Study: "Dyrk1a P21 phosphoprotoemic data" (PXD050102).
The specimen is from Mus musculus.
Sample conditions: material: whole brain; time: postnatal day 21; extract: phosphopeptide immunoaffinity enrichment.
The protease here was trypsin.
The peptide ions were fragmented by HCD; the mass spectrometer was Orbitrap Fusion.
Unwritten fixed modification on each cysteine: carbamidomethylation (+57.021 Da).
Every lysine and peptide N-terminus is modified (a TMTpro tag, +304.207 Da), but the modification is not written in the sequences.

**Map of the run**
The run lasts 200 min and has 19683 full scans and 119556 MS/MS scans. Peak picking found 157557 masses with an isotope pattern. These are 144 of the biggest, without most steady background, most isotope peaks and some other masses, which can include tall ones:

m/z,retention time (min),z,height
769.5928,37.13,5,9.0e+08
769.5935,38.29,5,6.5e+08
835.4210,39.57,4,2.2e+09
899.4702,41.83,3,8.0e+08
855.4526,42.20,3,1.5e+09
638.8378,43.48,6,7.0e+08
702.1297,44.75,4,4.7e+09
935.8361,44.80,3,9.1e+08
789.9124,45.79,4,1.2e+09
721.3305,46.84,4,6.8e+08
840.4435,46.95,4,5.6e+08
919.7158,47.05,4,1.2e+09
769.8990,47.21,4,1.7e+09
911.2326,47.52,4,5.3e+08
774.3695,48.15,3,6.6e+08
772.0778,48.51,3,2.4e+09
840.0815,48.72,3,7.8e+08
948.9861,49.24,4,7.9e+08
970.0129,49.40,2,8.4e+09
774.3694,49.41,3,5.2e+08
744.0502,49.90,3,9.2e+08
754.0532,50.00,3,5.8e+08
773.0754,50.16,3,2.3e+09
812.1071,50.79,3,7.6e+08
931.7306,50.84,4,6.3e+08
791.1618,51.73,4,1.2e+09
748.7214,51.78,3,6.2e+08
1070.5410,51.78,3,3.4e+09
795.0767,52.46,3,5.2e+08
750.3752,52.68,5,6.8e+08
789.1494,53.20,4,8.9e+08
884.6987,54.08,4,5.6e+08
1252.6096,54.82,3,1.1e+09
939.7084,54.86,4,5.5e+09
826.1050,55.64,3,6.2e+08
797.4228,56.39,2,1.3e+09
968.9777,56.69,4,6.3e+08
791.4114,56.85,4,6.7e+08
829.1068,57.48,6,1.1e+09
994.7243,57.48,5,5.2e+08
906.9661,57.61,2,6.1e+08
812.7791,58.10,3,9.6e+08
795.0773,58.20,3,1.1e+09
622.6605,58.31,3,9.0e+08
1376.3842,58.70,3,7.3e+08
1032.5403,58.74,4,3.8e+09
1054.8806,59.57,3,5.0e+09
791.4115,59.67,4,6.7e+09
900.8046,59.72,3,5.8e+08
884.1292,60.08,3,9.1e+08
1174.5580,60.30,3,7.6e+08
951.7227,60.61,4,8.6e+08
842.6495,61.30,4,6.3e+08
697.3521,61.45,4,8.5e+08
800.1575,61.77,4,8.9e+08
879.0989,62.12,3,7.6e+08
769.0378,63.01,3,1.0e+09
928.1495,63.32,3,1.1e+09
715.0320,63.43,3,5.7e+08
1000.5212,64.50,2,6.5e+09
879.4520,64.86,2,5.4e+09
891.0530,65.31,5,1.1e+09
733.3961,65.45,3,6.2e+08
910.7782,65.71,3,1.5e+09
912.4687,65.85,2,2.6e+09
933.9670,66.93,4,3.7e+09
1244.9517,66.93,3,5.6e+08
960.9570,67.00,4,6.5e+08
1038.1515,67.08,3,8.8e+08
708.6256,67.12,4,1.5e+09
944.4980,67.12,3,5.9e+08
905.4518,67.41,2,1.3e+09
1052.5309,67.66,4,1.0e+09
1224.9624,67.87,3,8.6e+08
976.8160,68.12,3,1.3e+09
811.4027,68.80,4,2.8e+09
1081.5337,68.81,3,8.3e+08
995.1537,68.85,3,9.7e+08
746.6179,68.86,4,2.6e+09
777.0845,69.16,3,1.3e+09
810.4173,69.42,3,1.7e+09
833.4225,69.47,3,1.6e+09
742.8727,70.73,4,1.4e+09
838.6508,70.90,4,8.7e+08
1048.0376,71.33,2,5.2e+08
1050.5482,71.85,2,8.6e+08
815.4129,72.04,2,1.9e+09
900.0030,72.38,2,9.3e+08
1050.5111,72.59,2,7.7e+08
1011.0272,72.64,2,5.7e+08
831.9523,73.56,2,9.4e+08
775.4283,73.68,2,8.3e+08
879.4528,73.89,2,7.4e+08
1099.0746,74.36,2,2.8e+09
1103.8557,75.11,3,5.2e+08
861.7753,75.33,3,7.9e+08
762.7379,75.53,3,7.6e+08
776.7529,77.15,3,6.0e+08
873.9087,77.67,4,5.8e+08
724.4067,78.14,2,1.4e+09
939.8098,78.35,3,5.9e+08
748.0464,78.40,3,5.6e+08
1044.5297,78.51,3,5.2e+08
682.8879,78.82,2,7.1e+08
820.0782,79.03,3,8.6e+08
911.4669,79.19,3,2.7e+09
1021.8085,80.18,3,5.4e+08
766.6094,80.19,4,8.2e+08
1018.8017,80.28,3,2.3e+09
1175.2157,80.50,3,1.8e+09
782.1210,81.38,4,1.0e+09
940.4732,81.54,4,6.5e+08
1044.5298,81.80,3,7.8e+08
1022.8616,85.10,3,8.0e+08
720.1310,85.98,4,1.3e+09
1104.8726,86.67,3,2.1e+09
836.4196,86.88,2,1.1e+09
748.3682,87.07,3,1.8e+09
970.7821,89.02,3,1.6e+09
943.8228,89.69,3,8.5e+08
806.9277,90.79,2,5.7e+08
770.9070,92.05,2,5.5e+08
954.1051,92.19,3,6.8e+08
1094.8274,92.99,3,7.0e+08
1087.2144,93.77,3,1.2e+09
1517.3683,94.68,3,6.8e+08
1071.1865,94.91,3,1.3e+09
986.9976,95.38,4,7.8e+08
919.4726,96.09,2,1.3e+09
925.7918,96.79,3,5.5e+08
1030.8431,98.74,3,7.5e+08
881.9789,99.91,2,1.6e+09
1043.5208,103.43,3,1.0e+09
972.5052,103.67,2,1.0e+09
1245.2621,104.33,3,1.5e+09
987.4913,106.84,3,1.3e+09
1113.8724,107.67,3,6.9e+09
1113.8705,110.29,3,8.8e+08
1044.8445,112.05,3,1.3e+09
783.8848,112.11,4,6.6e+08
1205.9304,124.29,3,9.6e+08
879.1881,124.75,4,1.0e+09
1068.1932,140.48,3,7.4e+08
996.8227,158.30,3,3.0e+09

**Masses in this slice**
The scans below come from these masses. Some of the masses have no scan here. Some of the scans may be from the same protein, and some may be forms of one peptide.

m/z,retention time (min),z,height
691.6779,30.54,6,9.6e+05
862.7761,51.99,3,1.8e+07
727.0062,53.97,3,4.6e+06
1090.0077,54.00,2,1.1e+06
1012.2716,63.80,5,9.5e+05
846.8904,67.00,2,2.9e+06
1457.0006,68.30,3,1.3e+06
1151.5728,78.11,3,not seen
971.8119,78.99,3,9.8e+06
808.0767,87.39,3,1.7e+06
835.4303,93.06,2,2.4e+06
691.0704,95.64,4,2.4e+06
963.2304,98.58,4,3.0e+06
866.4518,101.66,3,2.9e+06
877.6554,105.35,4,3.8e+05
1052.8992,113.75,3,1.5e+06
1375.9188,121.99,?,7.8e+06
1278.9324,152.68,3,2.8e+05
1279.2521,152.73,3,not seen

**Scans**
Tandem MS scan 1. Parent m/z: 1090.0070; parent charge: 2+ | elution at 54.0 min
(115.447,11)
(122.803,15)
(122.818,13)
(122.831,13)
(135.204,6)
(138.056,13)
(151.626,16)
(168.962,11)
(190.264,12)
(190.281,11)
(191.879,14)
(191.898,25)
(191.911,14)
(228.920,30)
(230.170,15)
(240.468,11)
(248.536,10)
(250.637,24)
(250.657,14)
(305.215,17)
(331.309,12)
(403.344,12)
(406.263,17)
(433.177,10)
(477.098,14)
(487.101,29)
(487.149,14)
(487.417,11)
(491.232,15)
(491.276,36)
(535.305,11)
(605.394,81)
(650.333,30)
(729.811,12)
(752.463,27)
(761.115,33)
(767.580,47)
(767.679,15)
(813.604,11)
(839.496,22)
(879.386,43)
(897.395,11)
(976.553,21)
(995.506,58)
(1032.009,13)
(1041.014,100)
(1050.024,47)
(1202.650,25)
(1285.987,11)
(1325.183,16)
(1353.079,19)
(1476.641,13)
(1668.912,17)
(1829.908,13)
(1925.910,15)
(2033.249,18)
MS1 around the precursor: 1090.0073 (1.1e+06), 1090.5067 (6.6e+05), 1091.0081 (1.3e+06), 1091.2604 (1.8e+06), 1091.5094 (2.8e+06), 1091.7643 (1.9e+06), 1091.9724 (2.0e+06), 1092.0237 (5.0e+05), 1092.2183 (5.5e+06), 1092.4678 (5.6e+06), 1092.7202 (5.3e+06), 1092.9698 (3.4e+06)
Sequences that fit:
#1 TEDCS[Phospho]PEHSFPGK 0.99
Assignments:
(115.447,11) "?"
(122.803,15) "?"
(122.818,13) "?"
(122.831,13) "?"
(135.204,6) "?"
(138.056,13) "?"
(151.626,16) "?"
(168.962,11) "?"
(190.264,12) "?"
(190.281,11) "?"
(191.879,14) "?"
(191.898,25) "?"
(191.911,14) "?"
(228.920,30) "?"
(230.170,15) "?"
(240.468,11) "?"
(248.536,10) "?"
(250.637,24) "?"
(250.657,14) "?"
(305.215,17) "intact tag"
(331.309,12) "?"
(403.344,12) "?"
(406.263,17) "b1"
(433.177,10) "?"
(477.098,14) "?"
(487.101,29) "?"
(487.149,14) "?"
(487.417,11) "?"
(491.232,15) "?"
(491.276,36) "?"
(535.305,11) "b2"
(605.394,81) "y3"
(650.333,30) "b3"
(729.811,12) "?"
(752.463,27) "y4"
(761.115,33) "?"
(767.580,47) "?"
(767.679,15) "?"
(813.604,11) "?"
(839.496,22) "y5"
(879.386,43) "b5-H3PO4"
(897.395,11) "?"
(976.553,21) "y6"
(995.506,58) "?"
(1032.009,13) "?"
(1041.014,100) "prec-H3PO4++"
(1050.024,47) "?"
(1202.650,25) "y8"
(1285.987,11) "?"
(1325.183,16) "?"
(1353.079,19) "?"
(1476.641,13) "b10-H3PO4"
(1668.912,17) "?"
(1829.908,13) "?"
(1925.910,15) "?"
(2033.249,18) "?"

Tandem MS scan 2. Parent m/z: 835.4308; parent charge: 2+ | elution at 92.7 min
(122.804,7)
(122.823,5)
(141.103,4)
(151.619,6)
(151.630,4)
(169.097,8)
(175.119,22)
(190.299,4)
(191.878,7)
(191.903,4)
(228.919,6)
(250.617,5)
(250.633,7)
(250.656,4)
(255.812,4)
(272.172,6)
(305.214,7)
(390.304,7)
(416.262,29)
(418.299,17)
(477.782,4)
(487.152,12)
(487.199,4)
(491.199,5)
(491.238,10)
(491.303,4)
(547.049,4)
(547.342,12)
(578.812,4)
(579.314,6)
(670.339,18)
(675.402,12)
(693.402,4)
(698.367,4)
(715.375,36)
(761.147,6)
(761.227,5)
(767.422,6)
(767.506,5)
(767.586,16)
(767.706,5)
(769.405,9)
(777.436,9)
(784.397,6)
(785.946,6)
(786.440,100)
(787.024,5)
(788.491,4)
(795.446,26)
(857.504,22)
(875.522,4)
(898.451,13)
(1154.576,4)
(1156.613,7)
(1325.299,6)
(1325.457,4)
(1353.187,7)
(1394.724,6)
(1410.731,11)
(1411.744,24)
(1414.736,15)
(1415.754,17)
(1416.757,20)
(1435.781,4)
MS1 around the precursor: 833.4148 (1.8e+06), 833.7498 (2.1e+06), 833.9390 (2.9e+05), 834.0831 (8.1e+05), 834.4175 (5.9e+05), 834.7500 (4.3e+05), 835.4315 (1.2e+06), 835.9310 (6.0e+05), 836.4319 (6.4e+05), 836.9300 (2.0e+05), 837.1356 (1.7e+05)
Sequences that fit:
#1 LEQLS[Phospho]PSDLQR 0.99
Assignments:
(122.804,7) "?"
(122.823,5) "?"
(141.103,4) "?"
(151.619,6) "?"
(151.630,4) "?"
(169.097,8) "?"
(175.119,22) "y1"
(190.299,4) "?"
(191.878,7) "?"
(191.903,4) "?"
(228.919,6) "?"
(250.617,5) "?"
(250.633,7) "?"
(250.656,4) "?"
(255.812,4) "?"
(272.172,6) "?"
(305.214,7) "intact tag"
(390.304,7) "a1"
(416.262,29) "y3"
(418.299,17) "b1"
(477.782,4) "?"
(487.152,12) "?"
(487.199,4) "?"
(491.199,5) "?"
(491.238,10) "?"
(491.303,4) "?"
(547.049,4) "?"
(547.342,12) "b2"
(578.812,4) "?"
(579.314,6) "?"
(670.339,18) "?"
(675.402,12) "b3"
(693.402,4) "?"
(698.367,4) "?"
(715.375,36) "y6"
(761.147,6) "?"
(761.227,5) "?"
(767.422,6) "?"
(767.506,5) "?"
(767.586,16) "?"
(767.706,5) "?"
(769.405,9) "?"
(777.436,9) "?"
(784.397,6) "y7-H3PO4"
(785.946,6) "?"
(786.440,100) "prec-H3PO4++"
(787.024,5) "?"
(788.491,4) "b4"
(795.446,26) "?"
(857.504,22) "b5-H3PO4"
(875.522,4) "?"
(898.451,13) "?"
(1154.576,4) "y10-H3PO4"
(1156.613,7) "b8-H3PO4"
(1325.299,6) "?"
(1325.457,4) "?"
(1353.187,7) "?"
(1394.724,6) "?"
(1410.731,11) "?"
(1411.744,24) "?"
(1414.736,15) "?"
(1415.754,17) "?"
(1416.757,20) "?"
(1435.781,4) "?"

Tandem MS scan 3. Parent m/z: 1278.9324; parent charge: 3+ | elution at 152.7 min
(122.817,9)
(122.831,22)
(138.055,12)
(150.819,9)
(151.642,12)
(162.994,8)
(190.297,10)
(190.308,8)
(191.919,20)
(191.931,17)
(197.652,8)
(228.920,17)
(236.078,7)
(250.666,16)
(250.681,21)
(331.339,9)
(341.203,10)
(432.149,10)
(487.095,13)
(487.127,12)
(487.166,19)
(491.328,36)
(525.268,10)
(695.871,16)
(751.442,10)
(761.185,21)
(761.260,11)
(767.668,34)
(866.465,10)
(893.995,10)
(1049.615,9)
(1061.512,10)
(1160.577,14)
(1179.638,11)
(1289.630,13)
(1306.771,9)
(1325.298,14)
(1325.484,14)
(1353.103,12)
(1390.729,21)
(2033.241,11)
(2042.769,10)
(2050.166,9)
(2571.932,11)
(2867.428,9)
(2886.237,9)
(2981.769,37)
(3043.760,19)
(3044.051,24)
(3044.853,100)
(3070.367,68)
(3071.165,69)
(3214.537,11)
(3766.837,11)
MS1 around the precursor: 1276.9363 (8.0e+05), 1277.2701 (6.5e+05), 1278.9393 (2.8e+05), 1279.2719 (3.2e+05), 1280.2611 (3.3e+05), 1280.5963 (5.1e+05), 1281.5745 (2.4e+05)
Sequences that fit:
#1 STYEEFVEGTGS[Phospho]LDEDTSLPEGLQDWNK 0.20
#2 STYEEFVEGTGSLDEDTS[Phospho]LPEGLQDWNK 0.15
#3 STYEEFVEGT[Phospho]GSLDEDTSLPEGLQDWNK 0.15
#4 STYEEFVEGTGSLDEDT[Phospho]SLPEGLQDWNK 0.10
#5 another sequence or form 0.40
Same sequence; the site is what is uncertain.
Assignments for the leading candidate:
(122.817,9) "?"
(122.831,22) "?"
(138.055,12) "?"
(150.819,9) "?"
(151.642,12) "?"
(162.994,8) "?"
(190.297,10) "?"
(190.308,8) "?"
(191.919,20) "?"
(191.931,17) "?"
(197.652,8) "?"
(228.920,17) "?"
(236.078,7) "?"
(250.666,16) "?"
(250.681,21) "?"
(331.339,9) "?"
(341.203,10) "?"
(432.149,10) "?"
(487.095,13) "?"
(487.127,12) "?"
(487.166,19) "?"
(491.328,36) "?"
(525.268,10) "?"
(695.871,16) "y9++"
(751.442,10) "y3"
(761.185,21) "?"
(761.260,11) "?"
(767.668,34) "?"
(866.465,10) "y4"
(893.995,10) "?"
(1049.615,9) "?"
(1061.512,10) "b6"
(1160.577,14) "b7"
(1179.638,11) "?"
(1289.630,13) "b8"
(1306.771,9) "?"
(1325.298,14) "?"
(1325.484,14) "?"
(1353.103,12) "?"
(1390.729,21) "y9"
(2033.241,11) "?"
(2042.769,10) "?"
(2050.166,9) "?"
(2571.932,11) "?"
(2867.428,9) "?"
(2886.237,9) "?"
(2981.769,37) "?"
(3043.760,19) "?"
(3044.051,24) "?"
(3044.853,100) "?"
(3070.367,68) "?"
(3071.165,69) "?"
(3214.537,11) "?"
(3766.837,11) "?"

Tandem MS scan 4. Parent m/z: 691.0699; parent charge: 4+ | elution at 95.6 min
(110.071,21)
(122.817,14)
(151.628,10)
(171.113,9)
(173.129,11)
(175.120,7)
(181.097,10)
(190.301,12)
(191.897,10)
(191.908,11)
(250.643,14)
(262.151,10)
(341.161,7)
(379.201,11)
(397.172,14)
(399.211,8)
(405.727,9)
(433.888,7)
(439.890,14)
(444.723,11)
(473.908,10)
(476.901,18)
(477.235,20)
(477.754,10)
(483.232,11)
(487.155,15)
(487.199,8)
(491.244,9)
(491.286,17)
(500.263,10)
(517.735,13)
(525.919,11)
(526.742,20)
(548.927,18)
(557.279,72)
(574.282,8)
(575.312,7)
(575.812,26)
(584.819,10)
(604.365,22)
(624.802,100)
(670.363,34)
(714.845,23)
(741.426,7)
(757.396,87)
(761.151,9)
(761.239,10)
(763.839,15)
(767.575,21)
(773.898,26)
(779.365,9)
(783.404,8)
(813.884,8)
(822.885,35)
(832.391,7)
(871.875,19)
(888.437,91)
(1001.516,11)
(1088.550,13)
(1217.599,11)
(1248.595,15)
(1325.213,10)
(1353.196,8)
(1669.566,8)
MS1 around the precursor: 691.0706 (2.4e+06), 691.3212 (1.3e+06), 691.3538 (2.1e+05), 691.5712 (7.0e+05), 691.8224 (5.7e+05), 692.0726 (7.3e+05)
Sequences that fit:
#1 GELHS[Phospho]GSLT[Phospho]PTESIMSLGTHSR 0.75
#2 GELHS[Phospho]GS[Phospho]LTPTESIMSLGTHSR 0.15
#3 GELHSGS[Phospho]LT[Phospho]PTESIMSLGTHSR 0.05
Same sequence; the site is what is uncertain.
Assignments for the leading candidate:
(110.071,21) "imm. H"
(122.817,14) "?"
(151.628,10) "?"
(171.113,9) "LG internal"
(173.129,11) "?"
(175.120,7) "y1"
(181.097,10) "?"
(190.301,12) "?"
(191.897,10) "?"
(191.908,11) "?"
(250.643,14) "?"
(262.151,10) "y2"
(341.161,7) "?"
(379.201,11) "y7++"
(397.172,14) "?"
(399.211,8) "y3"
(405.727,9) "b5-H3PO4++"
(433.888,7) "?"
(439.890,14) "?"
(444.723,11) "y8++"
(473.908,10) "?"
(476.901,18) "?"
(477.235,20) "?"
(477.754,10) "b7-H3PO4++"
(483.232,11) "b6++"
(487.155,15) "?"
(487.199,8) "?"
(491.244,9) "?"
(491.286,17) "b2"
(500.263,10) "y4"
(517.735,13) "b7-H2O++"
(525.919,11) "?"
(526.742,20) "b7++"
(548.927,18) "?"
(557.279,72) "y5"
(574.282,8) "b8-H2O++"
(575.312,7) "?"
(575.812,26) "?"
(584.819,10) "?"
(604.365,22) "b3"
(624.802,100) "b9-H3PO4++"
(670.363,34) "y6"
(714.845,23) "?"
(741.426,7) "b4"
(757.396,87) "y7"
(761.151,9) "?"
(761.239,10) "?"
(763.839,15) "b11-H2O++"
(767.575,21) "?"
(773.898,26) "?"
(779.365,9) "?"
(783.404,8) "?"
(813.884,8) "?"
(822.885,35) "?"
(832.391,7) "?"
(871.875,19) "b13-H2O++"
(888.437,91) "y8"
(1001.516,11) "y9"
(1088.550,13) "y10"
(1217.599,11) "y11"
(1248.595,15) "b9-H3PO4"
(1325.213,10) "?"
(1353.196,8) "?"
(1669.566,8) "?"

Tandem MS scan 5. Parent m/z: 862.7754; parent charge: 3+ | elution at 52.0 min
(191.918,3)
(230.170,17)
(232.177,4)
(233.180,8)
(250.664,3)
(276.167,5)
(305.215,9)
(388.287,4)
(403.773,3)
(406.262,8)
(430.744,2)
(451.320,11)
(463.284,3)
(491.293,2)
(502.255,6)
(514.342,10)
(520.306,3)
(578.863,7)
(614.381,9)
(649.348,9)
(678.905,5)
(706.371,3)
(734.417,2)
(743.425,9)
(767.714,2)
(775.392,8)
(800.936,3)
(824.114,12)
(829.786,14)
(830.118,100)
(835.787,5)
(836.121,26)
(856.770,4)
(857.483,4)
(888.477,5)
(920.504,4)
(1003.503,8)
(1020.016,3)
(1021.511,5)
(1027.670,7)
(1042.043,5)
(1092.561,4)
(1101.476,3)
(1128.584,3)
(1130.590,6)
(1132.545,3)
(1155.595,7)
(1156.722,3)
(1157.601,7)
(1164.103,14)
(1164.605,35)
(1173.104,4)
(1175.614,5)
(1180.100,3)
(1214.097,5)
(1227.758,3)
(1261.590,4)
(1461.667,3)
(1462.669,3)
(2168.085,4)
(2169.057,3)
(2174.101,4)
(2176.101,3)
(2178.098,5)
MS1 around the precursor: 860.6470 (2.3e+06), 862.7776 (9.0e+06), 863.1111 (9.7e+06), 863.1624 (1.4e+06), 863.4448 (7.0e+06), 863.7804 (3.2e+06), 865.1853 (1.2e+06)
Sequences that fit:
#1 TGGEGS[Phospho]LDEEAEGSKK 0.99
Assignments:
(191.918,3) "?"
(230.170,17) "?"
(232.177,4) "?"
(233.180,8) "?"
(250.664,3) "?"
(276.167,5) "?"
(305.215,9) "intact tag"
(388.287,4) "?"
(403.773,3) "?"
(406.262,8) "b1"
(430.744,2) "?"
(451.320,11) "y1"
(463.284,3) "b2"
(491.293,2) "?"
(502.255,6) "?"
(514.342,10) "y4++"
(520.306,3) "b3"
(578.863,7) "y5++"
(614.381,9) "y6++"
(649.348,9) "b4"
(678.905,5) "y7++"
(706.371,3) "b5"
(734.417,2) "y8-H2O++"
(743.425,9) "y8++"
(767.714,2) "?"
(775.392,8) "b6-H3PO4"
(800.936,3) "y9++"
(824.114,12) "?"
(829.786,14) "?"
(830.118,100) "prec-H3PO4+++"
(835.787,5) "?"
(836.121,26) "?"
(856.770,4) "prec-H2O+++"
(857.483,4) "y10++"
(888.477,5) "b7-H3PO4"
(920.504,4) "y12-H3PO4++"
(1003.503,8) "b8-H3PO4"
(1020.016,3) "?"
(1021.511,5) "?"
(1027.670,7) "y4"
(1042.043,5) "y15-H3PO4++"
(1092.561,4) "?"
(1101.476,3) "b8"
(1128.584,3) "?"
(1130.590,6) "?"
(1132.545,3) "b9-H3PO4"
(1155.595,7) "?"
(1156.722,3) "y5"
(1157.601,7) "?"
(1164.103,14) "?"
(1164.605,35) "?"
(1173.104,4) "?"
(1175.614,5) "?"
(1180.100,3) "?"
(1214.097,5) "?"
(1227.758,3) "y6"
(1261.590,4) "b10-H3PO4"
(1461.667,3) "b12-H3PO4"
(1462.669,3) "b12-H3PO4 isotope"
(2168.085,4) "?"
(2169.057,3) "?"
(2174.101,4) "?"
(2176.101,3) "?"
(2178.098,5) "?"

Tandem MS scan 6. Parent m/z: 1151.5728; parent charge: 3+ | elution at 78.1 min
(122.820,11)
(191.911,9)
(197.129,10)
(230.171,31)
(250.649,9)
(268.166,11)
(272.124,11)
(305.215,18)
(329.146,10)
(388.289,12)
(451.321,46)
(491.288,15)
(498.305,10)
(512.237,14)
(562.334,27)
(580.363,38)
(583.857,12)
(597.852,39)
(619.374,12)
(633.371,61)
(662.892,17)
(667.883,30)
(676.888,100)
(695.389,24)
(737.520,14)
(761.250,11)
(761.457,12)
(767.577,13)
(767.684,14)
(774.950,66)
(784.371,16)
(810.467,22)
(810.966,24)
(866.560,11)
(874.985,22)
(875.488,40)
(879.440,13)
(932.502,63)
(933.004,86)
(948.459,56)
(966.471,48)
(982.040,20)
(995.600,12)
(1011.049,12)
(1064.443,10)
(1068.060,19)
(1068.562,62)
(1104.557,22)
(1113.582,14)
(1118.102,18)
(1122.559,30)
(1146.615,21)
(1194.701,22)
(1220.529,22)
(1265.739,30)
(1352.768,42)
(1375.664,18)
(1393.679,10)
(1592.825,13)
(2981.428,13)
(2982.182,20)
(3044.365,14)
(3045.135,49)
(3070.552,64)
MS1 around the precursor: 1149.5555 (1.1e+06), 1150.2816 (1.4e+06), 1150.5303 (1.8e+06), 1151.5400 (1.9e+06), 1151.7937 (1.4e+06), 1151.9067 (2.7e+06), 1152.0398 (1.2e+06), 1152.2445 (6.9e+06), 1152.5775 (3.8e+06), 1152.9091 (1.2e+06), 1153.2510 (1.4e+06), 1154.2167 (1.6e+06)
Sequences that fit: no confident match

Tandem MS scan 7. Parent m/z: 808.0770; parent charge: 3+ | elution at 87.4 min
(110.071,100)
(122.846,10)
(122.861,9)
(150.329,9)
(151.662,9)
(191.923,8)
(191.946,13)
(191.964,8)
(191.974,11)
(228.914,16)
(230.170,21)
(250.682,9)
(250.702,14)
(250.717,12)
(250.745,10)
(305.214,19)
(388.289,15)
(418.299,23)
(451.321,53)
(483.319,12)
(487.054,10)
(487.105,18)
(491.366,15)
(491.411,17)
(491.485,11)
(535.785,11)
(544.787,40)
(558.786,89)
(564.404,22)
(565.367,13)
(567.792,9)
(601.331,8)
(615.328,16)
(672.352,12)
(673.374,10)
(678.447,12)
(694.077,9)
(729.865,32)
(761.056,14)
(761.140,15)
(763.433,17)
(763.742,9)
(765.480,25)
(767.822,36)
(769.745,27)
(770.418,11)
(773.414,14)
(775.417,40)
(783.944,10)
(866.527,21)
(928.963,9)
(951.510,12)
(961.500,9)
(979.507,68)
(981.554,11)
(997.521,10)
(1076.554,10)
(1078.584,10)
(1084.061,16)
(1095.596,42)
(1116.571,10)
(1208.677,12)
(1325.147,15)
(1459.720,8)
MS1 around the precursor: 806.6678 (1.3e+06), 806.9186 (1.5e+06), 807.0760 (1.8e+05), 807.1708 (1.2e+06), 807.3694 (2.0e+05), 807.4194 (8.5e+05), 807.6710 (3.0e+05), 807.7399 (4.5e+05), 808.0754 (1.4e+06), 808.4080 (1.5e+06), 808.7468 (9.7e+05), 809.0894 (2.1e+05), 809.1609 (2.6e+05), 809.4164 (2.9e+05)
Sequences that fit:
#1 LFES[Phospho]SEHINDTSNLK 0.75
#2 LFESS[Phospho]EHINDTSNLK 0.25
Same sequence; the site is what is uncertain.
Assignments for the leading candidate:
(110.071,100) "imm. H"
(122.846,10) "?"
(122.861,9) "?"
(150.329,9) "?"
(151.662,9) "?"
(191.923,8) "?"
(191.946,13) "?"
(191.964,8) "?"
(191.974,11) "?"
(228.914,16) "?"
(230.170,21) "?"
(250.682,9) "?"
(250.702,14) "?"
(250.717,12) "?"
(250.745,10) "?"
(305.214,19) "intact tag"
(388.289,15) "?"
(418.299,23) "b1"
(451.321,53) "y1"
(483.319,12) "?"
(487.054,10) "?"
(487.105,18) "?"
(491.366,15) "?"
(491.411,17) "?"
(491.485,11) "?"
(535.785,11) "?"
(544.787,40) "?"
(558.786,89) "b7-H3PO4++"
(564.404,22) "y2"
(565.367,13) "b2"
(567.792,9) "?"
(601.331,8) "?"
(615.328,16) "b8-H3PO4++"
(672.352,12) "b9-H3PO4++"
(673.374,10) "y9++"
(678.447,12) "y3"
(694.077,9) "?"
(729.865,32) "b10-H3PO4++"
(761.056,14) "?"
(761.140,15) "?"
(763.433,17) "b4-H3PO4"
(763.742,9) "?"
(765.480,25) "y4"
(767.822,36) "?"
(769.745,27) "?"
(770.418,11) "?"
(773.414,14) "?"
(775.417,40) "prec-H3PO4+++"
(783.944,10) "?"
(866.527,21) "y5"
(928.963,9) "?"
(951.510,12) "?"
(961.500,9) "?"
(979.507,68) "b6-H3PO4"
(981.554,11) "y6"
(997.521,10) "?"
(1076.554,10) "?"
(1078.584,10) "?"
(1084.061,16) "?"
(1095.596,42) "y7"
(1116.571,10) "b7-H3PO4"
(1208.677,12) "y8"
(1325.147,15) "?"
(1459.720,8) "?"

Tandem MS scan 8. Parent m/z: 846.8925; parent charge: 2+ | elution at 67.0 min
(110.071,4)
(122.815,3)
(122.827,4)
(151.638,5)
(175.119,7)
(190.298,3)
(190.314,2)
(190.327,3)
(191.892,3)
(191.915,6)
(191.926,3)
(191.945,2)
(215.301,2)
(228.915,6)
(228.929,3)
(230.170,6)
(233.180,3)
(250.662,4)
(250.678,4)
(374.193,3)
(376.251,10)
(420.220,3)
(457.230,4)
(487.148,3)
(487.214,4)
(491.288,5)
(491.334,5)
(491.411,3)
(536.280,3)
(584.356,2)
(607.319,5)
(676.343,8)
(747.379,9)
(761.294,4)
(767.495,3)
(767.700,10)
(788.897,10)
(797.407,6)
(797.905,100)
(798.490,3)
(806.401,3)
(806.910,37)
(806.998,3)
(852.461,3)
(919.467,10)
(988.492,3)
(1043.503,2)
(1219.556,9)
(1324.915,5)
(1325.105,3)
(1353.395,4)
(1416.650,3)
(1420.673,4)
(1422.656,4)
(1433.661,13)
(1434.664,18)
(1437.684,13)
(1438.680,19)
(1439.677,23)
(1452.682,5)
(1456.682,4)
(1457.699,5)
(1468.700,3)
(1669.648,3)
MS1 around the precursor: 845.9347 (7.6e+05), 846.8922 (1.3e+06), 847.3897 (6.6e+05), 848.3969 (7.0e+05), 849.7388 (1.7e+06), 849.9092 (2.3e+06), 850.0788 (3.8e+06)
Sequences that fit:
#1 ACAS[Phospho]APSMLSSAR 0.99
Assignments:
(110.071,4) "?"
(122.815,3) "?"
(122.827,4) "?"
(151.638,5) "?"
(175.119,7) "y1"
(190.298,3) "?"
(190.314,2) "?"
(190.327,3) "?"
(191.892,3) "?"
(191.915,6) "?"
(191.926,3) "?"
(191.945,2) "?"
(215.301,2) "?"
(228.915,6) "?"
(228.929,3) "?"
(230.170,6) "?"
(233.180,3) "?"
(250.662,4) "?"
(250.678,4) "?"
(374.193,3) "?"
(376.251,10) "b1"
(420.220,3) "y4"
(457.230,4) "?"
(487.148,3) "?"
(487.214,4) "?"
(491.288,5) "?"
(491.334,5) "?"
(491.411,3) "?"
(536.280,3) "b2"
(584.356,2) "?"
(607.319,5) "b3"
(676.343,8) "b4-H3PO4"
(747.379,9) "b5-H3PO4"
(761.294,4) "?"
(767.495,3) "?"
(767.700,10) "?"
(788.897,10) "?"
(797.407,6) "?"
(797.905,100) "prec-H3PO4++"
(798.490,3) "?"
(806.401,3) "?"
(806.910,37) "?"
(806.998,3) "?"
(852.461,3) "?"
(919.467,10) "y9"
(988.492,3) "y10-H3PO4"
(1043.503,2) "?"
(1219.556,9) "y12-H3PO4"
(1324.915,5) "?"
(1325.105,3) "?"
(1353.395,4) "?"
(1416.650,3) "?"
(1420.673,4) "?"
(1422.656,4) "?"
(1433.661,13) "?"
(1434.664,18) "?"
(1437.684,13) "?"
(1438.680,19) "?"
(1439.677,23) "?"
(1452.682,5) "?"
(1456.682,4) "?"
(1457.699,5) "?"
(1468.700,3) "?"
(1669.648,3) "?"

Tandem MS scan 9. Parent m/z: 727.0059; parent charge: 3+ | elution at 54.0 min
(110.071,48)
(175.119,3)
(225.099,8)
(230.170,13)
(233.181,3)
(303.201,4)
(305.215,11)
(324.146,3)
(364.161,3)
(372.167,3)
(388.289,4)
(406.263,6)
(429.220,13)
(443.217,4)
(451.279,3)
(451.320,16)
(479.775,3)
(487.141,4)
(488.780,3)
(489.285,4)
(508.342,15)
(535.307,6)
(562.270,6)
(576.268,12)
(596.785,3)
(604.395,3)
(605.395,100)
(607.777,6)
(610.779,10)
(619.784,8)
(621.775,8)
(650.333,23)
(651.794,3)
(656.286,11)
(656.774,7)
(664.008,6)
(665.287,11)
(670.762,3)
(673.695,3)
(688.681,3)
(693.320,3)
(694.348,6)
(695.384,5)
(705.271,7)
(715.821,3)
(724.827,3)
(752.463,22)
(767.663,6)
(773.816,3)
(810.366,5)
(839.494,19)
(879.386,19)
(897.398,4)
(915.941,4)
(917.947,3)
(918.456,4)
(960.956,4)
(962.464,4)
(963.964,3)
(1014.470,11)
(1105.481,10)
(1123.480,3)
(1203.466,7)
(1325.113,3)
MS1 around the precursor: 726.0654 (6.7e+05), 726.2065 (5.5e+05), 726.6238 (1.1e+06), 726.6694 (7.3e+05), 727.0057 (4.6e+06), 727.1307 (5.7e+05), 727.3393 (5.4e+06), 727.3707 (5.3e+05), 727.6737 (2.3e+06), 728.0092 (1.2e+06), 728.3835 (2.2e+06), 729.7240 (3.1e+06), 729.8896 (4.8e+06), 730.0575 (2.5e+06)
The same neutral mass as scan 1, in a different charge state and at about the same time. Shared peaks include that scan's b1, b2, b3, y3, y4 and y5.
Sequences that fit:
#1 TEDCS[Phospho]PEHSFPGK 0.99
Assignments:
(110.071,48) "imm. H"
(175.119,3) "?"
(225.099,8) "HS internal"
(230.170,13) "?"
(233.181,3) "?"
(303.201,4) "y3++"
(305.215,11) "intact tag"
(324.146,3) "?"
(364.161,3) "PEH internal"
(372.167,3) "HSF internal"
(388.289,4) "?"
(406.263,6) "b1"
(429.220,13) "?"
(443.217,4) "?"
(451.279,3) "?"
(451.320,16) "y1"
(479.775,3) "y6-H2O++"
(487.141,4) "?"
(488.780,3) "y6++"
(489.285,4) "y6++ isotope"
(508.342,15) "y2"
(535.307,6) "b2"
(562.270,6) "?"
(576.268,12) "?"
(596.785,3) "?"
(604.395,3) "?"
(605.395,100) "y3"
(607.777,6) "?"
(610.779,10) "?"
(619.784,8) "?"
(621.775,8) "b8-H3PO4++"
(650.333,23) "b3"
(651.794,3) "?"
(656.286,11) "?"
(656.774,7) "?"
(664.008,6) "?"
(665.287,11) "b9-H3PO4++"
(670.762,3) "b8++"
(673.695,3) "?"
(688.681,3) "?"
(693.320,3) "?"
(694.348,6) "prec-H3PO4+++"
(695.384,5) "?"
(705.271,7) "b9-H2O++"
(715.821,3) "?"
(724.827,3) "?"
(752.463,22) "y4"
(767.663,6) "?"
(773.816,3) "?"
(810.366,5) "b4"
(839.494,19) "y5"
(879.386,19) "b5-H3PO4"
(897.398,4) "?"
(915.941,4) "?"
(917.947,3) "?"
(918.456,4) "?"
(960.956,4) "?"
(962.464,4) "?"
(963.964,3) "?"
(1014.470,11) "?"
(1105.481,10) "b7-H3PO4"
(1123.480,3) "?"
(1203.466,7) "b7"
(1325.113,3) "?"

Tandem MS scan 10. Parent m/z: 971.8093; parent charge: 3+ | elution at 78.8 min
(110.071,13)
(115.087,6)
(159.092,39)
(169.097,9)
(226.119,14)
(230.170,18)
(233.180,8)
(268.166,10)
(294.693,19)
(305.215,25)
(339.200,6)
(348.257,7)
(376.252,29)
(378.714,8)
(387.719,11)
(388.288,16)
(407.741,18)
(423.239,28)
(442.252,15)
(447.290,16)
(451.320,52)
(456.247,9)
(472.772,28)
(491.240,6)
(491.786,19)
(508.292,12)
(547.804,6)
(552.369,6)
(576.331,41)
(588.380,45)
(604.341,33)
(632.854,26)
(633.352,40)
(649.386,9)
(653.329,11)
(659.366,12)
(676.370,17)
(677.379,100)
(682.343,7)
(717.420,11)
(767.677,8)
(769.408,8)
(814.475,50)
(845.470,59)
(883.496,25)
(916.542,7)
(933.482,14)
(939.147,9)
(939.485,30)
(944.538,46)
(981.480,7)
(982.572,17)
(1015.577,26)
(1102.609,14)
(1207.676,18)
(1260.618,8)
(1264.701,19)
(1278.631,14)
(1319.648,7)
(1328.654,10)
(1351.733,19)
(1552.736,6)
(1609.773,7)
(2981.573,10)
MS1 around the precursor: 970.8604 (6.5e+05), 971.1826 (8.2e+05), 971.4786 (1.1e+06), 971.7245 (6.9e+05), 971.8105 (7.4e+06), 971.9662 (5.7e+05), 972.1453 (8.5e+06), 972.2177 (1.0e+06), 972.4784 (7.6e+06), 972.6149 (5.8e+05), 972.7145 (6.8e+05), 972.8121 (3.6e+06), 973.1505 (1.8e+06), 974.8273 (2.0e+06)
Sequences that fit:
#1 AAGS[Phospho]LLTDECRTLQNCETGK isolated at M+1 0.60
#2 another sequence or form 0.40
Assignments:
(110.071,13) "?"
(115.087,6) "?"
(159.092,39) "?"
(169.097,9) "?"
(226.119,14) "?"
(230.170,18) "?"
(233.180,8) "?"
(268.166,10) "?"
(294.693,19) "?"
(305.215,25) "intact tag"
(339.200,6) "?"
(348.257,7) "a1"
(376.252,29) "b1"
(378.714,8) "?"
(387.719,11) "?"
(388.288,16) "?"
(407.741,18) "?"
(423.239,28) "?"
(442.252,15) "?"
(447.290,16) "b2"
(451.320,52) "y1"
(456.247,9) "?"
(472.772,28) "?"
(491.240,6) "?"
(491.786,19) "?"
(508.292,12) "?"
(547.804,6) "?"
(552.369,6) "?"
(576.331,41) "?"
(588.380,45) "?"
(604.341,33) "?"
(632.854,26) "?"
(633.352,40) "?"
(649.386,9) "?"
(653.329,11) "?"
(659.366,12) "?"
(676.370,17) "?"
(677.379,100) "?"
(682.343,7) "?"
(717.420,11) "?"
(767.677,8) "?"
(769.408,8) "?"
(814.475,50) "?"
(845.470,59) "?"
(883.496,25) "?"
(916.542,7) "?"
(933.482,14) "?"
(939.147,9) "?"
(939.485,30) "?"
(944.538,46) "?"
(981.480,7) "?"
(982.572,17) "?"
(1015.577,26) "b8-H3PO4"
(1102.609,14) "?"
(1207.676,18) "?"
(1260.618,8) "?"
(1264.701,19) "?"
(1278.631,14) "?"
(1319.648,7) "?"
(1328.654,10) "?"
(1351.733,19) "?"
(1552.736,6) "?"
(1609.773,7) "?"
(2981.573,10) "?"

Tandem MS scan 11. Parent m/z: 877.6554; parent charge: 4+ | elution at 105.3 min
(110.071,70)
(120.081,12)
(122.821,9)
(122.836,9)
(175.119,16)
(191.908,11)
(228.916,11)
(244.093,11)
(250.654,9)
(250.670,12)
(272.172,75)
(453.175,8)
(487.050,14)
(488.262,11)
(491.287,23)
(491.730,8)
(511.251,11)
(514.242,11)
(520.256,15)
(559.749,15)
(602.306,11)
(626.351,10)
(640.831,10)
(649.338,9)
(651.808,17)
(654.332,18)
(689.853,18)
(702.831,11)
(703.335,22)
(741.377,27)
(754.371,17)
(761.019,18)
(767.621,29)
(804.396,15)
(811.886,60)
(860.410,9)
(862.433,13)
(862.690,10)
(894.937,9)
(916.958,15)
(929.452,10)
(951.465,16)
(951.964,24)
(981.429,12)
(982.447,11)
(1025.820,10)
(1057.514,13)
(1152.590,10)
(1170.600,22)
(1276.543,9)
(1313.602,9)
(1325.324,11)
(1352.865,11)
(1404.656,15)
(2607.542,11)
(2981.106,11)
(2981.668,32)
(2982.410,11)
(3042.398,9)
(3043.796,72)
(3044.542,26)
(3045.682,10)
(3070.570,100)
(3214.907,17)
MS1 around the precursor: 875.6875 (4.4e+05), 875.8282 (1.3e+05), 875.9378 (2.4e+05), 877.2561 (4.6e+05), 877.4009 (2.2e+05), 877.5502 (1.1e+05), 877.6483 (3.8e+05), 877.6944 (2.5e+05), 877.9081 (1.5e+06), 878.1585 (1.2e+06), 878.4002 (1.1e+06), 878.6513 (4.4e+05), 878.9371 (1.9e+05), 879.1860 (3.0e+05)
Sequences that fit:
#1 SYADQSTLHAEDPLSLTFM[Oxidation]DQHNFS[Phospho]PR 0.99
Assignments:
(110.071,70) "imm. H"
(120.081,12) "imm. F"
(122.821,9) "?"
(122.836,9) "?"
(175.119,16) "y1"
(191.908,11) "?"
(228.916,11) "?"
(244.093,11) "DQ internal"
(250.654,9) "?"
(250.670,12) "?"
(272.172,75) "y2"
(453.175,8) "HAED internal"
(487.050,14) "?"
(488.262,11) "y4-H3PO4"
(491.287,23) "?"
(491.730,8) "y8-H3PO4++"
(511.251,11) "?"
(514.242,11) "?"
(520.256,15) "?"
(559.749,15) "?"
(602.306,11) "y5-H3PO4"
(626.351,10) "b3"
(640.831,10) "?"
(649.338,9) "?"
(651.808,17) "?"
(654.332,18) "b9++"
(689.853,18) "b10++"
(702.831,11) "?"
(703.335,22) "?"
(741.377,27) "b4"
(754.371,17) "b11++"
(761.019,18) "?"
(767.621,29) "?"
(804.396,15) "?"
(811.886,60) "b12++"
(860.410,9) "b13++"
(862.433,13) "?"
(862.690,10) "?"
(894.937,9) "?"
(916.958,15) "b14++"
(929.452,10) "?"
(951.465,16) "b15-H2O++"
(951.964,24) "b15-NH3++"
(981.429,12) "?"
(982.447,11) "y8-H3PO4"
(1025.820,10) "?"
(1057.514,13) "b7"
(1152.590,10) "b8-H2O"
(1170.600,22) "b8"
(1276.543,9) "?"
(1313.602,9) "?"
(1325.324,11) "?"
(1352.865,11) "?"
(1404.656,15) "b22++"
(2607.542,11) "?"
(2981.106,11) "?"
(2981.668,32) "?"
(2982.410,11) "?"
(3042.398,9) "?"
(3043.796,72) "?"
(3044.542,26) "?"
(3045.682,10) "?"
(3070.570,100) "?"
(3214.907,17) "?"

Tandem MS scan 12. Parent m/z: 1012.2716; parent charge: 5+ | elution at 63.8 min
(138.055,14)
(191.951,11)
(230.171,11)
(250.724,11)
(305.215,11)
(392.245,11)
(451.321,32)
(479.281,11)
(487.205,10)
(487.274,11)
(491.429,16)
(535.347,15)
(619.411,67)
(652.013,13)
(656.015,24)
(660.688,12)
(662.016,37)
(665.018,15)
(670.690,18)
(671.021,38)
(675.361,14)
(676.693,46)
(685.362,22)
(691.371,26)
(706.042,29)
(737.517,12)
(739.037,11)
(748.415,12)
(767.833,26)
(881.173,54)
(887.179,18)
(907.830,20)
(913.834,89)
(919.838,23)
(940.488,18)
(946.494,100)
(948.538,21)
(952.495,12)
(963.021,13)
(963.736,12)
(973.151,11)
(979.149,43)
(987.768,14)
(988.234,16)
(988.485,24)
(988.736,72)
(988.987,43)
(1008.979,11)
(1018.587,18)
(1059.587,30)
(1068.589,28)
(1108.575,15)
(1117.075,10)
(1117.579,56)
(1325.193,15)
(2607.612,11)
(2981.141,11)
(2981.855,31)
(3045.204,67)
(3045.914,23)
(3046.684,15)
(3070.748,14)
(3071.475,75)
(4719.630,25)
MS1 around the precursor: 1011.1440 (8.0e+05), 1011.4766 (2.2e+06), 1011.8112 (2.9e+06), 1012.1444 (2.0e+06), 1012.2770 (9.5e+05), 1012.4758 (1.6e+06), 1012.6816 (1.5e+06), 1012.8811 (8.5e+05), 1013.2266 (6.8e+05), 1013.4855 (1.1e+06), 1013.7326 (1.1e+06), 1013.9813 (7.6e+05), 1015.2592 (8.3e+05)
Sequences that fit: unassigned

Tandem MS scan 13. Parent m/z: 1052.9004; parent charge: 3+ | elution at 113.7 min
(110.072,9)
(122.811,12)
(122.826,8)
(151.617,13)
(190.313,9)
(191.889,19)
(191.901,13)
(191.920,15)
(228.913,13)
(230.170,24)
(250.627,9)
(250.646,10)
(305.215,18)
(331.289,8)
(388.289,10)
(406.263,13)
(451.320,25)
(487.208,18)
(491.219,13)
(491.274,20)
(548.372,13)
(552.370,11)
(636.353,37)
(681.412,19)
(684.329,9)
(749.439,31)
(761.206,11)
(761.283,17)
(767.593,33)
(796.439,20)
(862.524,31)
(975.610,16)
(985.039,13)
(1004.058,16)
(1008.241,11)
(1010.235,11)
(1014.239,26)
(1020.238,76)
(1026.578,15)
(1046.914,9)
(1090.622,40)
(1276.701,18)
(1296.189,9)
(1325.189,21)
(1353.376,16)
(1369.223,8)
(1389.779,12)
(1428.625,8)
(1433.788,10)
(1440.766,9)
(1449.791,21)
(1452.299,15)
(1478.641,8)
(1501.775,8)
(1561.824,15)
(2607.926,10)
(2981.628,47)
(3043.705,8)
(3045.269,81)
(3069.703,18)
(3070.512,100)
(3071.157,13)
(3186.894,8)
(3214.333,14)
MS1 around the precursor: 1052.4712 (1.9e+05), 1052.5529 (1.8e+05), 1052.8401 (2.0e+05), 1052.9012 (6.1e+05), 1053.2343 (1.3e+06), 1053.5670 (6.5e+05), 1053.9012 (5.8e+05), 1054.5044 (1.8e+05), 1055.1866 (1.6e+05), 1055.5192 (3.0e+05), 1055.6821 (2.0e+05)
Sequences that fit:
#1 TTEILLDGEIGDKSS[Phospho]LDETK 0.60
#2 TTEILLDGEIGDKS[Phospho]SLDETK 0.35
Same sequence; the site is what is uncertain.
Assignments for the leading candidate:
(110.072,9) "?"
(122.811,12) "?"
(122.826,8) "?"
(151.617,13) "?"
(190.313,9) "?"
(191.889,19) "?"
(191.901,13) "?"
(191.920,15) "?"
(228.913,13) "?"
(230.170,24) "?"
(250.627,9) "?"
(250.646,10) "?"
(305.215,18) "intact tag"
(331.289,8) "?"
(388.289,10) "?"
(406.263,13) "b1"
(451.320,25) "y1"
(487.208,18) "?"
(491.219,13) "?"
(491.274,20) "?"
(548.372,13) "?"
(552.370,11) "y2"
(636.353,37) "b3"
(681.412,19) "y3"
(684.329,9) "?"
(749.439,31) "b4"
(761.206,11) "?"
(761.283,17) "?"
(767.593,33) "?"
(796.439,20) "y4"
(862.524,31) "b5"
(975.610,16) "b6"
(985.039,13) "y13-H3PO4++"
(1004.058,16) "?"
(1008.241,11) "?"
(1010.235,11) "?"
(1014.239,26) "?"
(1020.238,76) "prec-H3PO4+++"
(1026.578,15) "?"
(1046.914,9) "?"
(1090.622,40) "?"
(1276.701,18) "b9"
(1296.189,9) "?"
(1325.189,21) "?"
(1353.376,16) "?"
(1369.223,8) "?"
(1389.779,12) "b10"
(1428.625,8) "?"
(1433.788,10) "?"
(1440.766,9) "?"
(1449.791,21) "?"
(1452.299,15) "?"
(1478.641,8) "?"
(1501.775,8) "?"
(1561.824,15) "b12"
(2607.926,10) "?"
(2981.628,47) "?"
(3043.705,8) "?"
(3045.269,81) "?"
(3069.703,18) "?"
(3070.512,100) "?"
(3071.157,13) "?"
(3186.894,8) "?"
(3214.333,14) "?"

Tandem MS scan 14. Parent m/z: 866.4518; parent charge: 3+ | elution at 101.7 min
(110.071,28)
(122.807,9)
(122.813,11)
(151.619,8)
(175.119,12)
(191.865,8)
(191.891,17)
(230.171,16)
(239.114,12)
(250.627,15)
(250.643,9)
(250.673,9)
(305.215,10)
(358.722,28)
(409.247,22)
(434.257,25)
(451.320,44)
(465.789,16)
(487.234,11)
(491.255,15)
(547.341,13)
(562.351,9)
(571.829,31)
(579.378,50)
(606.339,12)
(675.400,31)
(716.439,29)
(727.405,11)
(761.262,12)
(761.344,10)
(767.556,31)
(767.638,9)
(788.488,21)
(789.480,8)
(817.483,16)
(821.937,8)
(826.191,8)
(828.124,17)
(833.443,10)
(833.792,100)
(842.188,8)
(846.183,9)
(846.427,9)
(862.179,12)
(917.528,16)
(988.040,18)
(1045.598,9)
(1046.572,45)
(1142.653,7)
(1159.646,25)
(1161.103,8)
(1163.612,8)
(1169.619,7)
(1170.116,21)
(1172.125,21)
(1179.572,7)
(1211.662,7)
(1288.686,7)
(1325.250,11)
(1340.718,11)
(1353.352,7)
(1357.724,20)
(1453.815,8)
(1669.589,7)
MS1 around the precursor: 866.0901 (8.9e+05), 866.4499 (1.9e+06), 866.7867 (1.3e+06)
Sequences that fit:
#1 ELQLEELES[Phospho]PDITHQK 0.99
Assignments:
(110.071,28) "imm. H"
(122.807,9) "?"
(122.813,11) "?"
(151.619,8) "?"
(175.119,12) "?"
(191.865,8) "?"
(191.891,17) "?"
(230.171,16) "?"
(239.114,12) "TH internal"
(250.627,15) "?"
(250.643,9) "?"
(250.673,9) "?"
(305.215,10) "intact tag"
(358.722,28) "y3++"
(409.247,22) "y4++"
(434.257,25) "b1"
(451.320,44) "y1"
(465.789,16) "y5++"
(487.234,11) "?"
(491.255,15) "?"
(547.341,13) "b2"
(562.351,9) "y2-NH3"
(571.829,31) "y7++"
(579.378,50) "y2"
(606.339,12) "y8-H3PO4++"
(675.400,31) "b3"
(716.439,29) "y3"
(727.405,11) "y10-H3PO4++"
(761.262,12) "?"
(761.344,10) "?"
(767.556,31) "?"
(767.638,9) "?"
(788.488,21) "b4"
(789.480,8) "?"
(817.483,16) "y4"
(821.937,8) "?"
(826.191,8) "?"
(828.124,17) "?"
(833.443,10) "?"
(833.792,100) "prec-H3PO4+++"
(842.188,8) "?"
(846.183,9) "?"
(846.427,9) "?"
(862.179,12) "?"
(917.528,16) "b5"
(988.040,18) "?"
(1045.598,9) "y6"
(1046.572,45) "b6"
(1142.653,7) "y7"
(1159.646,25) "b7"
(1161.103,8) "?"
(1163.612,8) "?"
(1169.619,7) "?"
(1170.116,21) "?"
(1172.125,21) "?"
(1179.572,7) "?"
(1211.662,7) "y8-H3PO4"
(1288.686,7) "b8"
(1325.250,11) "?"
(1340.718,11) "y9-H3PO4"
(1353.352,7) "?"
(1357.724,20) "b9-H3PO4"
(1453.815,8) "?"
(1669.589,7) "?"

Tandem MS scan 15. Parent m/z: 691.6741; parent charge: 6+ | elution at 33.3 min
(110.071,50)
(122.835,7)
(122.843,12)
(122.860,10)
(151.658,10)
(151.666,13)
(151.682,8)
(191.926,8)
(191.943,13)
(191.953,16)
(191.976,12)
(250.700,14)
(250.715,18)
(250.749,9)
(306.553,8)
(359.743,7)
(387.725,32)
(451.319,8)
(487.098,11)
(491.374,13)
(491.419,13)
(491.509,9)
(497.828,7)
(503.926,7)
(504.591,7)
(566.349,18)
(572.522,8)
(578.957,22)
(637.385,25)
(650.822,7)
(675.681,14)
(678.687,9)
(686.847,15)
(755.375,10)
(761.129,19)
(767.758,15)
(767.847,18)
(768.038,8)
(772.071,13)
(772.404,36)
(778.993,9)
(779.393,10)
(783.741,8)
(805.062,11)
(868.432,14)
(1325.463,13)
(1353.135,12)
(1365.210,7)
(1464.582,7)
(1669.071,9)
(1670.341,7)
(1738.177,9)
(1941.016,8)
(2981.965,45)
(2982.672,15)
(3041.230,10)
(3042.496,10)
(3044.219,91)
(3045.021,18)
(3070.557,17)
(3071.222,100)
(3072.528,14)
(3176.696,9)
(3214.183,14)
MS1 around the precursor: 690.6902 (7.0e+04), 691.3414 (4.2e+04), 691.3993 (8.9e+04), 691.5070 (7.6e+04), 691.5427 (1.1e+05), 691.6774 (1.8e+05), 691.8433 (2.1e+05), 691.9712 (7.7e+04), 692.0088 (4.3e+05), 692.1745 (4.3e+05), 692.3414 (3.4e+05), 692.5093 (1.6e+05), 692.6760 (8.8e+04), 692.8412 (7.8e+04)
Sequences that fit: unassigned

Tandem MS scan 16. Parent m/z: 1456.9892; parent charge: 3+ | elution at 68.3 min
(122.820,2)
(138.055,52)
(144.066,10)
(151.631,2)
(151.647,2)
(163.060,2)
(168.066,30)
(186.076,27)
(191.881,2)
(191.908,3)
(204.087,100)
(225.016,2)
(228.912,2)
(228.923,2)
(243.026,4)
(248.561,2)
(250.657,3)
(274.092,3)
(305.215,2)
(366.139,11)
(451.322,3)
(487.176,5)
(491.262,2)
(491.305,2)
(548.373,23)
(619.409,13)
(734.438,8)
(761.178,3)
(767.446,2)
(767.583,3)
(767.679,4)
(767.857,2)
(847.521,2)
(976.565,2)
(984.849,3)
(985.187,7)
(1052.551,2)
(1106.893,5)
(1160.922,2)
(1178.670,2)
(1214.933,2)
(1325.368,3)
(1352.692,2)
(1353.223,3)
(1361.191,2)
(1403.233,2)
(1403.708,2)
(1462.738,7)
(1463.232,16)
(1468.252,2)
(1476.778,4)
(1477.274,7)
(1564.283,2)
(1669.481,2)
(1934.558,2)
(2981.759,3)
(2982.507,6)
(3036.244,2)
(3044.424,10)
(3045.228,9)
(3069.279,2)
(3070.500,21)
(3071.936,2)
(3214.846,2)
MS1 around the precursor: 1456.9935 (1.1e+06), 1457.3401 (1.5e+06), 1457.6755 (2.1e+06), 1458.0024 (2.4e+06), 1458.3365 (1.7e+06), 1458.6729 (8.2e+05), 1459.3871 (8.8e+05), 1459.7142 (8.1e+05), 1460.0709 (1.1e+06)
Sequences that fit:
#1 GTNESEASSTQFTTEIDAPK with an N-glycan of about 1648 Da, composition not settled 0.90
Assignments:
(122.820,2) "?"
(138.055,52) "oxonium HexNAc fragment"
(144.066,10) "oxonium HexNAc fragment"
(151.631,2) "?"
(151.647,2) "?"
(163.060,2) "?"
(168.066,30) "oxonium HexNAc-2H2O"
(186.076,27) "oxonium HexNAc-H2O"
(191.881,2) "?"
(191.908,3) "?"
(204.087,100) "oxonium HexNAc"
(225.016,2) "?"
(228.912,2) "?"
(228.923,2) "?"
(243.026,4) "?"
(248.561,2) "?"
(250.657,3) "?"
(274.092,3) "?"
(305.215,2) "intact tag"
(366.139,11) "oxonium HexHexNAc"
(451.322,3) "y1"
(487.176,5) "?"
(491.262,2) "?"
(491.305,2) "?"
(548.373,23) "y2"
(619.409,13) "y3"
(734.438,8) "y4"
(761.178,3) "?"
(767.446,2) "?"
(767.583,3) "?"
(767.679,4) "?"
(767.857,2) "?"
(847.521,2) "y5"
(976.565,2) "y6"
(984.849,3) "?"
(985.187,7) "?"
(1052.551,2) "?"
(1106.893,5) "?"
(1160.922,2) "?"
(1178.670,2) "y8"
(1214.933,2) "?"
(1325.368,3) "?"
(1352.692,2) "?"
(1353.223,3) "?"
(1361.191,2) "Y0++"
(1403.233,2) "?"
(1403.708,2) "?"
(1462.738,7) "Y1++"
(1463.232,16) "Y1++ isotope"
(1468.252,2) "?"
(1476.778,4) "?"
(1477.274,7) "?"
(1564.283,2) "Y2++"
(1669.481,2) "?"
(1934.558,2) "?"
(2981.759,3) "?"
(2982.507,6) "?"
(3036.244,2) "?"
(3044.424,10) "?"
(3045.228,9) "?"
(3069.279,2) "?"
(3070.500,21) "Y1+Fuc"
(3071.936,2) "?"
(3214.846,2) "?"

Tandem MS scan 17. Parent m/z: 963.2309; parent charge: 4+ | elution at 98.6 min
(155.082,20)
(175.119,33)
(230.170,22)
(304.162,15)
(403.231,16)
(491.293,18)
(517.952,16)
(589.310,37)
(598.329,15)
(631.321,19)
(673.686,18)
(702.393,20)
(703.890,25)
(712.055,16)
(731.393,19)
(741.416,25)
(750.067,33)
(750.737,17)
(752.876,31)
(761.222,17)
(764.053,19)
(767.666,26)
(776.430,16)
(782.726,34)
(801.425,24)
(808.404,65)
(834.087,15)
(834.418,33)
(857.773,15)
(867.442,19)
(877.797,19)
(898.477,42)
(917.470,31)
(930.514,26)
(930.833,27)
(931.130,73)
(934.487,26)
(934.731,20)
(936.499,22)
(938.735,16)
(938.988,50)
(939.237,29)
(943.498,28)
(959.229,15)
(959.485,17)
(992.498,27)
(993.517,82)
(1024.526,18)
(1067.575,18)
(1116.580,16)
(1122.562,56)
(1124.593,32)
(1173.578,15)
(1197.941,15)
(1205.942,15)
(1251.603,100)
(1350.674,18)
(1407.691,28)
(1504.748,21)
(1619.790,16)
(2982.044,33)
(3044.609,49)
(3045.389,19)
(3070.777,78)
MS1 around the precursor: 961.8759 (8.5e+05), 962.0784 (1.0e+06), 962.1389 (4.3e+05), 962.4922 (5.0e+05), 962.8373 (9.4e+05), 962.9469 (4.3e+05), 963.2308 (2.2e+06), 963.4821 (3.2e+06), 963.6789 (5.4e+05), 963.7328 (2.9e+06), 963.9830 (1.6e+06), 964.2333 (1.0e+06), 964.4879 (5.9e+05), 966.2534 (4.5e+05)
Sequences that fit:
#1 KEEGASRDS[Phospho]LEGVGQGGPGVEEGSFIWVER 0.85
#2 KEEGAS[Phospho]RDSLEGVGQGGPGVEEGSFIWVER 0.05
Same sequence; the site is what is uncertain.
Assignments for the leading candidate:
(155.082,20) "?"
(175.119,33) "y1"
(230.170,22) "?"
(304.162,15) "y2"
(403.231,16) "y3"
(491.293,18) "?"
(517.952,16) "?"
(589.310,37) "y4"
(598.329,15) "?"
(631.321,19) "?"
(673.686,18) "?"
(702.393,20) "y5"
(703.890,25) "?"
(712.055,16) "?"
(731.393,19) "?"
(741.416,25) "b8++"
(750.067,33) "?"
(750.737,17) "?"
(752.876,31) "y13++"
(761.222,17) "?"
(764.053,19) "?"
(767.666,26) "?"
(776.430,16) "?"
(782.726,34) "b17+++"
(801.425,24) "?"
(808.404,65) "?"
(834.087,15) "b19+++"
(834.418,33) "b19+++ isotope"
(857.773,15) "?"
(867.442,19) "?"
(877.797,19) "?"
(898.477,42) "?"
(917.470,31) "?"
(930.514,26) "?"
(930.833,27) "?"
(931.130,73) "?"
(934.487,26) "?"
(934.731,20) "?"
(936.499,22) "y7"
(938.735,16) "prec-H3PO4++++"
(938.988,50) "prec-H3PO4++++ isotope"
(939.237,29) "prec-H3PO4++++ 2nd isotope"
(943.498,28) "?"
(959.229,15) "?"
(959.485,17) "?"
(992.498,27) "?"
(993.517,82) "y8"
(1024.526,18) "?"
(1067.575,18) "b15-H3PO4++"
(1116.580,16) "?"
(1122.562,56) "y9"
(1124.593,32) "b17-H3PO4++"
(1173.578,15) "b17++"
(1197.941,15) "?"
(1205.942,15) "?"
(1251.603,100) "y10"
(1350.674,18) "y11"
(1407.691,28) "y12"
(1504.748,21) "y13"
(1619.790,16) "?"
(2982.044,33) "?"
(3044.609,49) "?"
(3045.389,19) "?"
(3070.777,78) "?"

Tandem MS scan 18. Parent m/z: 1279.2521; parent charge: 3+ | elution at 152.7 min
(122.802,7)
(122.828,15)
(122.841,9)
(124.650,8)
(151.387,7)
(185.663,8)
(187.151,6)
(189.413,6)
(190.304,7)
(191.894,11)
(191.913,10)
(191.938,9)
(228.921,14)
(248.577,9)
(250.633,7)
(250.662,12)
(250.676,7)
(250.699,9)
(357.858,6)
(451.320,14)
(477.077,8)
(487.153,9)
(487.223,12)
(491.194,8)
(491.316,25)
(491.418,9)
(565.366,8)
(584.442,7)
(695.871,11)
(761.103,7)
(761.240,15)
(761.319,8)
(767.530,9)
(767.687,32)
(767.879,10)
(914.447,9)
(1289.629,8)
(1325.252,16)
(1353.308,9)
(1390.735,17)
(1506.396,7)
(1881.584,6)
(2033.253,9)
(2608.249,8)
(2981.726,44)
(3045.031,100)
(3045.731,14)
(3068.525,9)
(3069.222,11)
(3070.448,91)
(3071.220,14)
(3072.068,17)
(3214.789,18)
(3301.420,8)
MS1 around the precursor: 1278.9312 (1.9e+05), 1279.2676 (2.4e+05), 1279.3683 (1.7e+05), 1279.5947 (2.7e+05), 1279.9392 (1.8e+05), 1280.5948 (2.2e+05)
Sequences that fit:
#1 STYEEFVEGTGS[Phospho]LDEDTSLPEGLQDWNK isolated at M+1 0.20
#2 STYEEFVEGTGSLDEDTS[Phospho]LPEGLQDWNK isolated at M+1 0.15
#3 STYEEFVEGT[Phospho]GSLDEDTSLPEGLQDWNK isolated at M+1 0.15
#4 STYEEFVEGTGSLDEDT[Phospho]SLPEGLQDWNK isolated at M+1 0.10
#5 another sequence or form 0.40
Same sequence; the site is what is uncertain.
Assignments for the leading candidate:
(122.802,7) "?"
(122.828,15) "?"
(122.841,9) "?"
(124.650,8) "?"
(151.387,7) "?"
(185.663,8) "?"
(187.151,6) "?"
(189.413,6) "?"
(190.304,7) "?"
(191.894,11) "?"
(191.913,10) "?"
(191.938,9) "?"
(228.921,14) "?"
(248.577,9) "?"
(250.633,7) "?"
(250.662,12) "?"
(250.676,7) "?"
(250.699,9) "?"
(357.858,6) "?"
(451.320,14) "y1"
(477.077,8) "?"
(487.153,9) "?"
(487.223,12) "?"
(491.194,8) "?"
(491.316,25) "?"
(491.418,9) "?"
(565.366,8) "y2"
(584.442,7) "?"
(695.871,11) "y9++"
(761.103,7) "?"
(761.240,15) "?"
(761.319,8) "?"
(767.530,9) "?"
(767.687,32) "?"
(767.879,10) "?"
(914.447,9) "b5"
(1289.629,8) "b8"
(1325.252,16) "?"
(1353.308,9) "?"
(1390.735,17) "y9"
(1506.396,7) "?"
(1881.584,6) "?"
(2033.253,9) "?"
(2608.249,8) "?"
(2981.726,44) "?"
(3045.031,100) "?"
(3045.731,14) "?"
(3068.525,9) "?"
(3069.222,11) "?"
(3070.448,91) "?"
(3071.220,14) "?"
(3072.068,17) "?"
(3214.789,18) "?"
(3301.420,8) "?"

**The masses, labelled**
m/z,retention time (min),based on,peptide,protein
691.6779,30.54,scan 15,unknown,-
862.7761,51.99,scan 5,TGGEGS[Phospho]LDEEAEGSKK,Palm3
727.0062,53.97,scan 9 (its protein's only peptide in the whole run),TEDCS[Phospho]PEHSFPGK,Kmt5b (rests on one peptide)
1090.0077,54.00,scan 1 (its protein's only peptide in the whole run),TEDCS[Phospho]PEHSFPGK,Kmt5b (rests on one peptide)
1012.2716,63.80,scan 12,unknown,-
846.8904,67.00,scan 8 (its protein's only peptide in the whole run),ACAS[Phospho]APSMLSSAR,Ndfip2 (rests on one peptide)
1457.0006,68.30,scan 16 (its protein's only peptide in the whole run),"GTNESEASSTQFTTEIDAPK with an N-glycan of about 1648 Da, composition not settled",Tnr (rests on one peptide)
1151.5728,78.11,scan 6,unknown,-
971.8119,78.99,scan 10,AAGS[Phospho]LLTDECRTLQNCETGK isolated at M+1 (uncertain),-
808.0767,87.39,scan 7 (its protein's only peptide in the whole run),LFES[Phospho]SEHINDTSNLK (site uncertain),Evi2b (rests on one peptide)
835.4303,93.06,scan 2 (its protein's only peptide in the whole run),LEQLS[Phospho]PSDLQR,Selenoo (rests on one peptide)
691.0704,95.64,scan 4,GELHS[Phospho]GSLT[Phospho]PTESIMSLGTHSR (site uncertain),Trak1
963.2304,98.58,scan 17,KEEGASRDS[Phospho]LEGVGQGGPGVEEGSFIWVER (site uncertain),Palm3
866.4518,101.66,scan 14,ELQLEELES[Phospho]PDITHQK,Trak1
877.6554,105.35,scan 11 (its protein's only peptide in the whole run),SYADQSTLHAEDPLSLTFM[Oxidation]DQHNFS[Phospho]PR,Ptprk (rests on one peptide)
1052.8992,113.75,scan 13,TTEILLDGEIGDKSS[Phospho]LDETK (site uncertain),Palm3
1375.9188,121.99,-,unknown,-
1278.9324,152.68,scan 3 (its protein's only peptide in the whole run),STYEEFVEGTGS[Phospho]LDEDTSLPEGLQDWNK (only a guess),"Afg3l2, if the peptide is right (rests on one peptide)"
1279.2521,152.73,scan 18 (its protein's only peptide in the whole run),STYEEFVEGTGS[Phospho]LDEDTSLPEGLQDWNK isolated at M+1 (only a guess),"Afg3l2, if the peptide is right (rests on one peptide)"

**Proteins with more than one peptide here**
- Scans 4 and 14: 2 peptides of Trafficking kinesin-binding protein 1 (Trak1, Q6PD31). These scans cover residues 382-397 and 528-549 of its 939 residues.
- Scans 5, 13 and 17: 3 peptides of Paralemmin-3 (Palm3, A2TJV2). These scans cover residues 327-356, 531-550 and 560-575 of its 734 residues.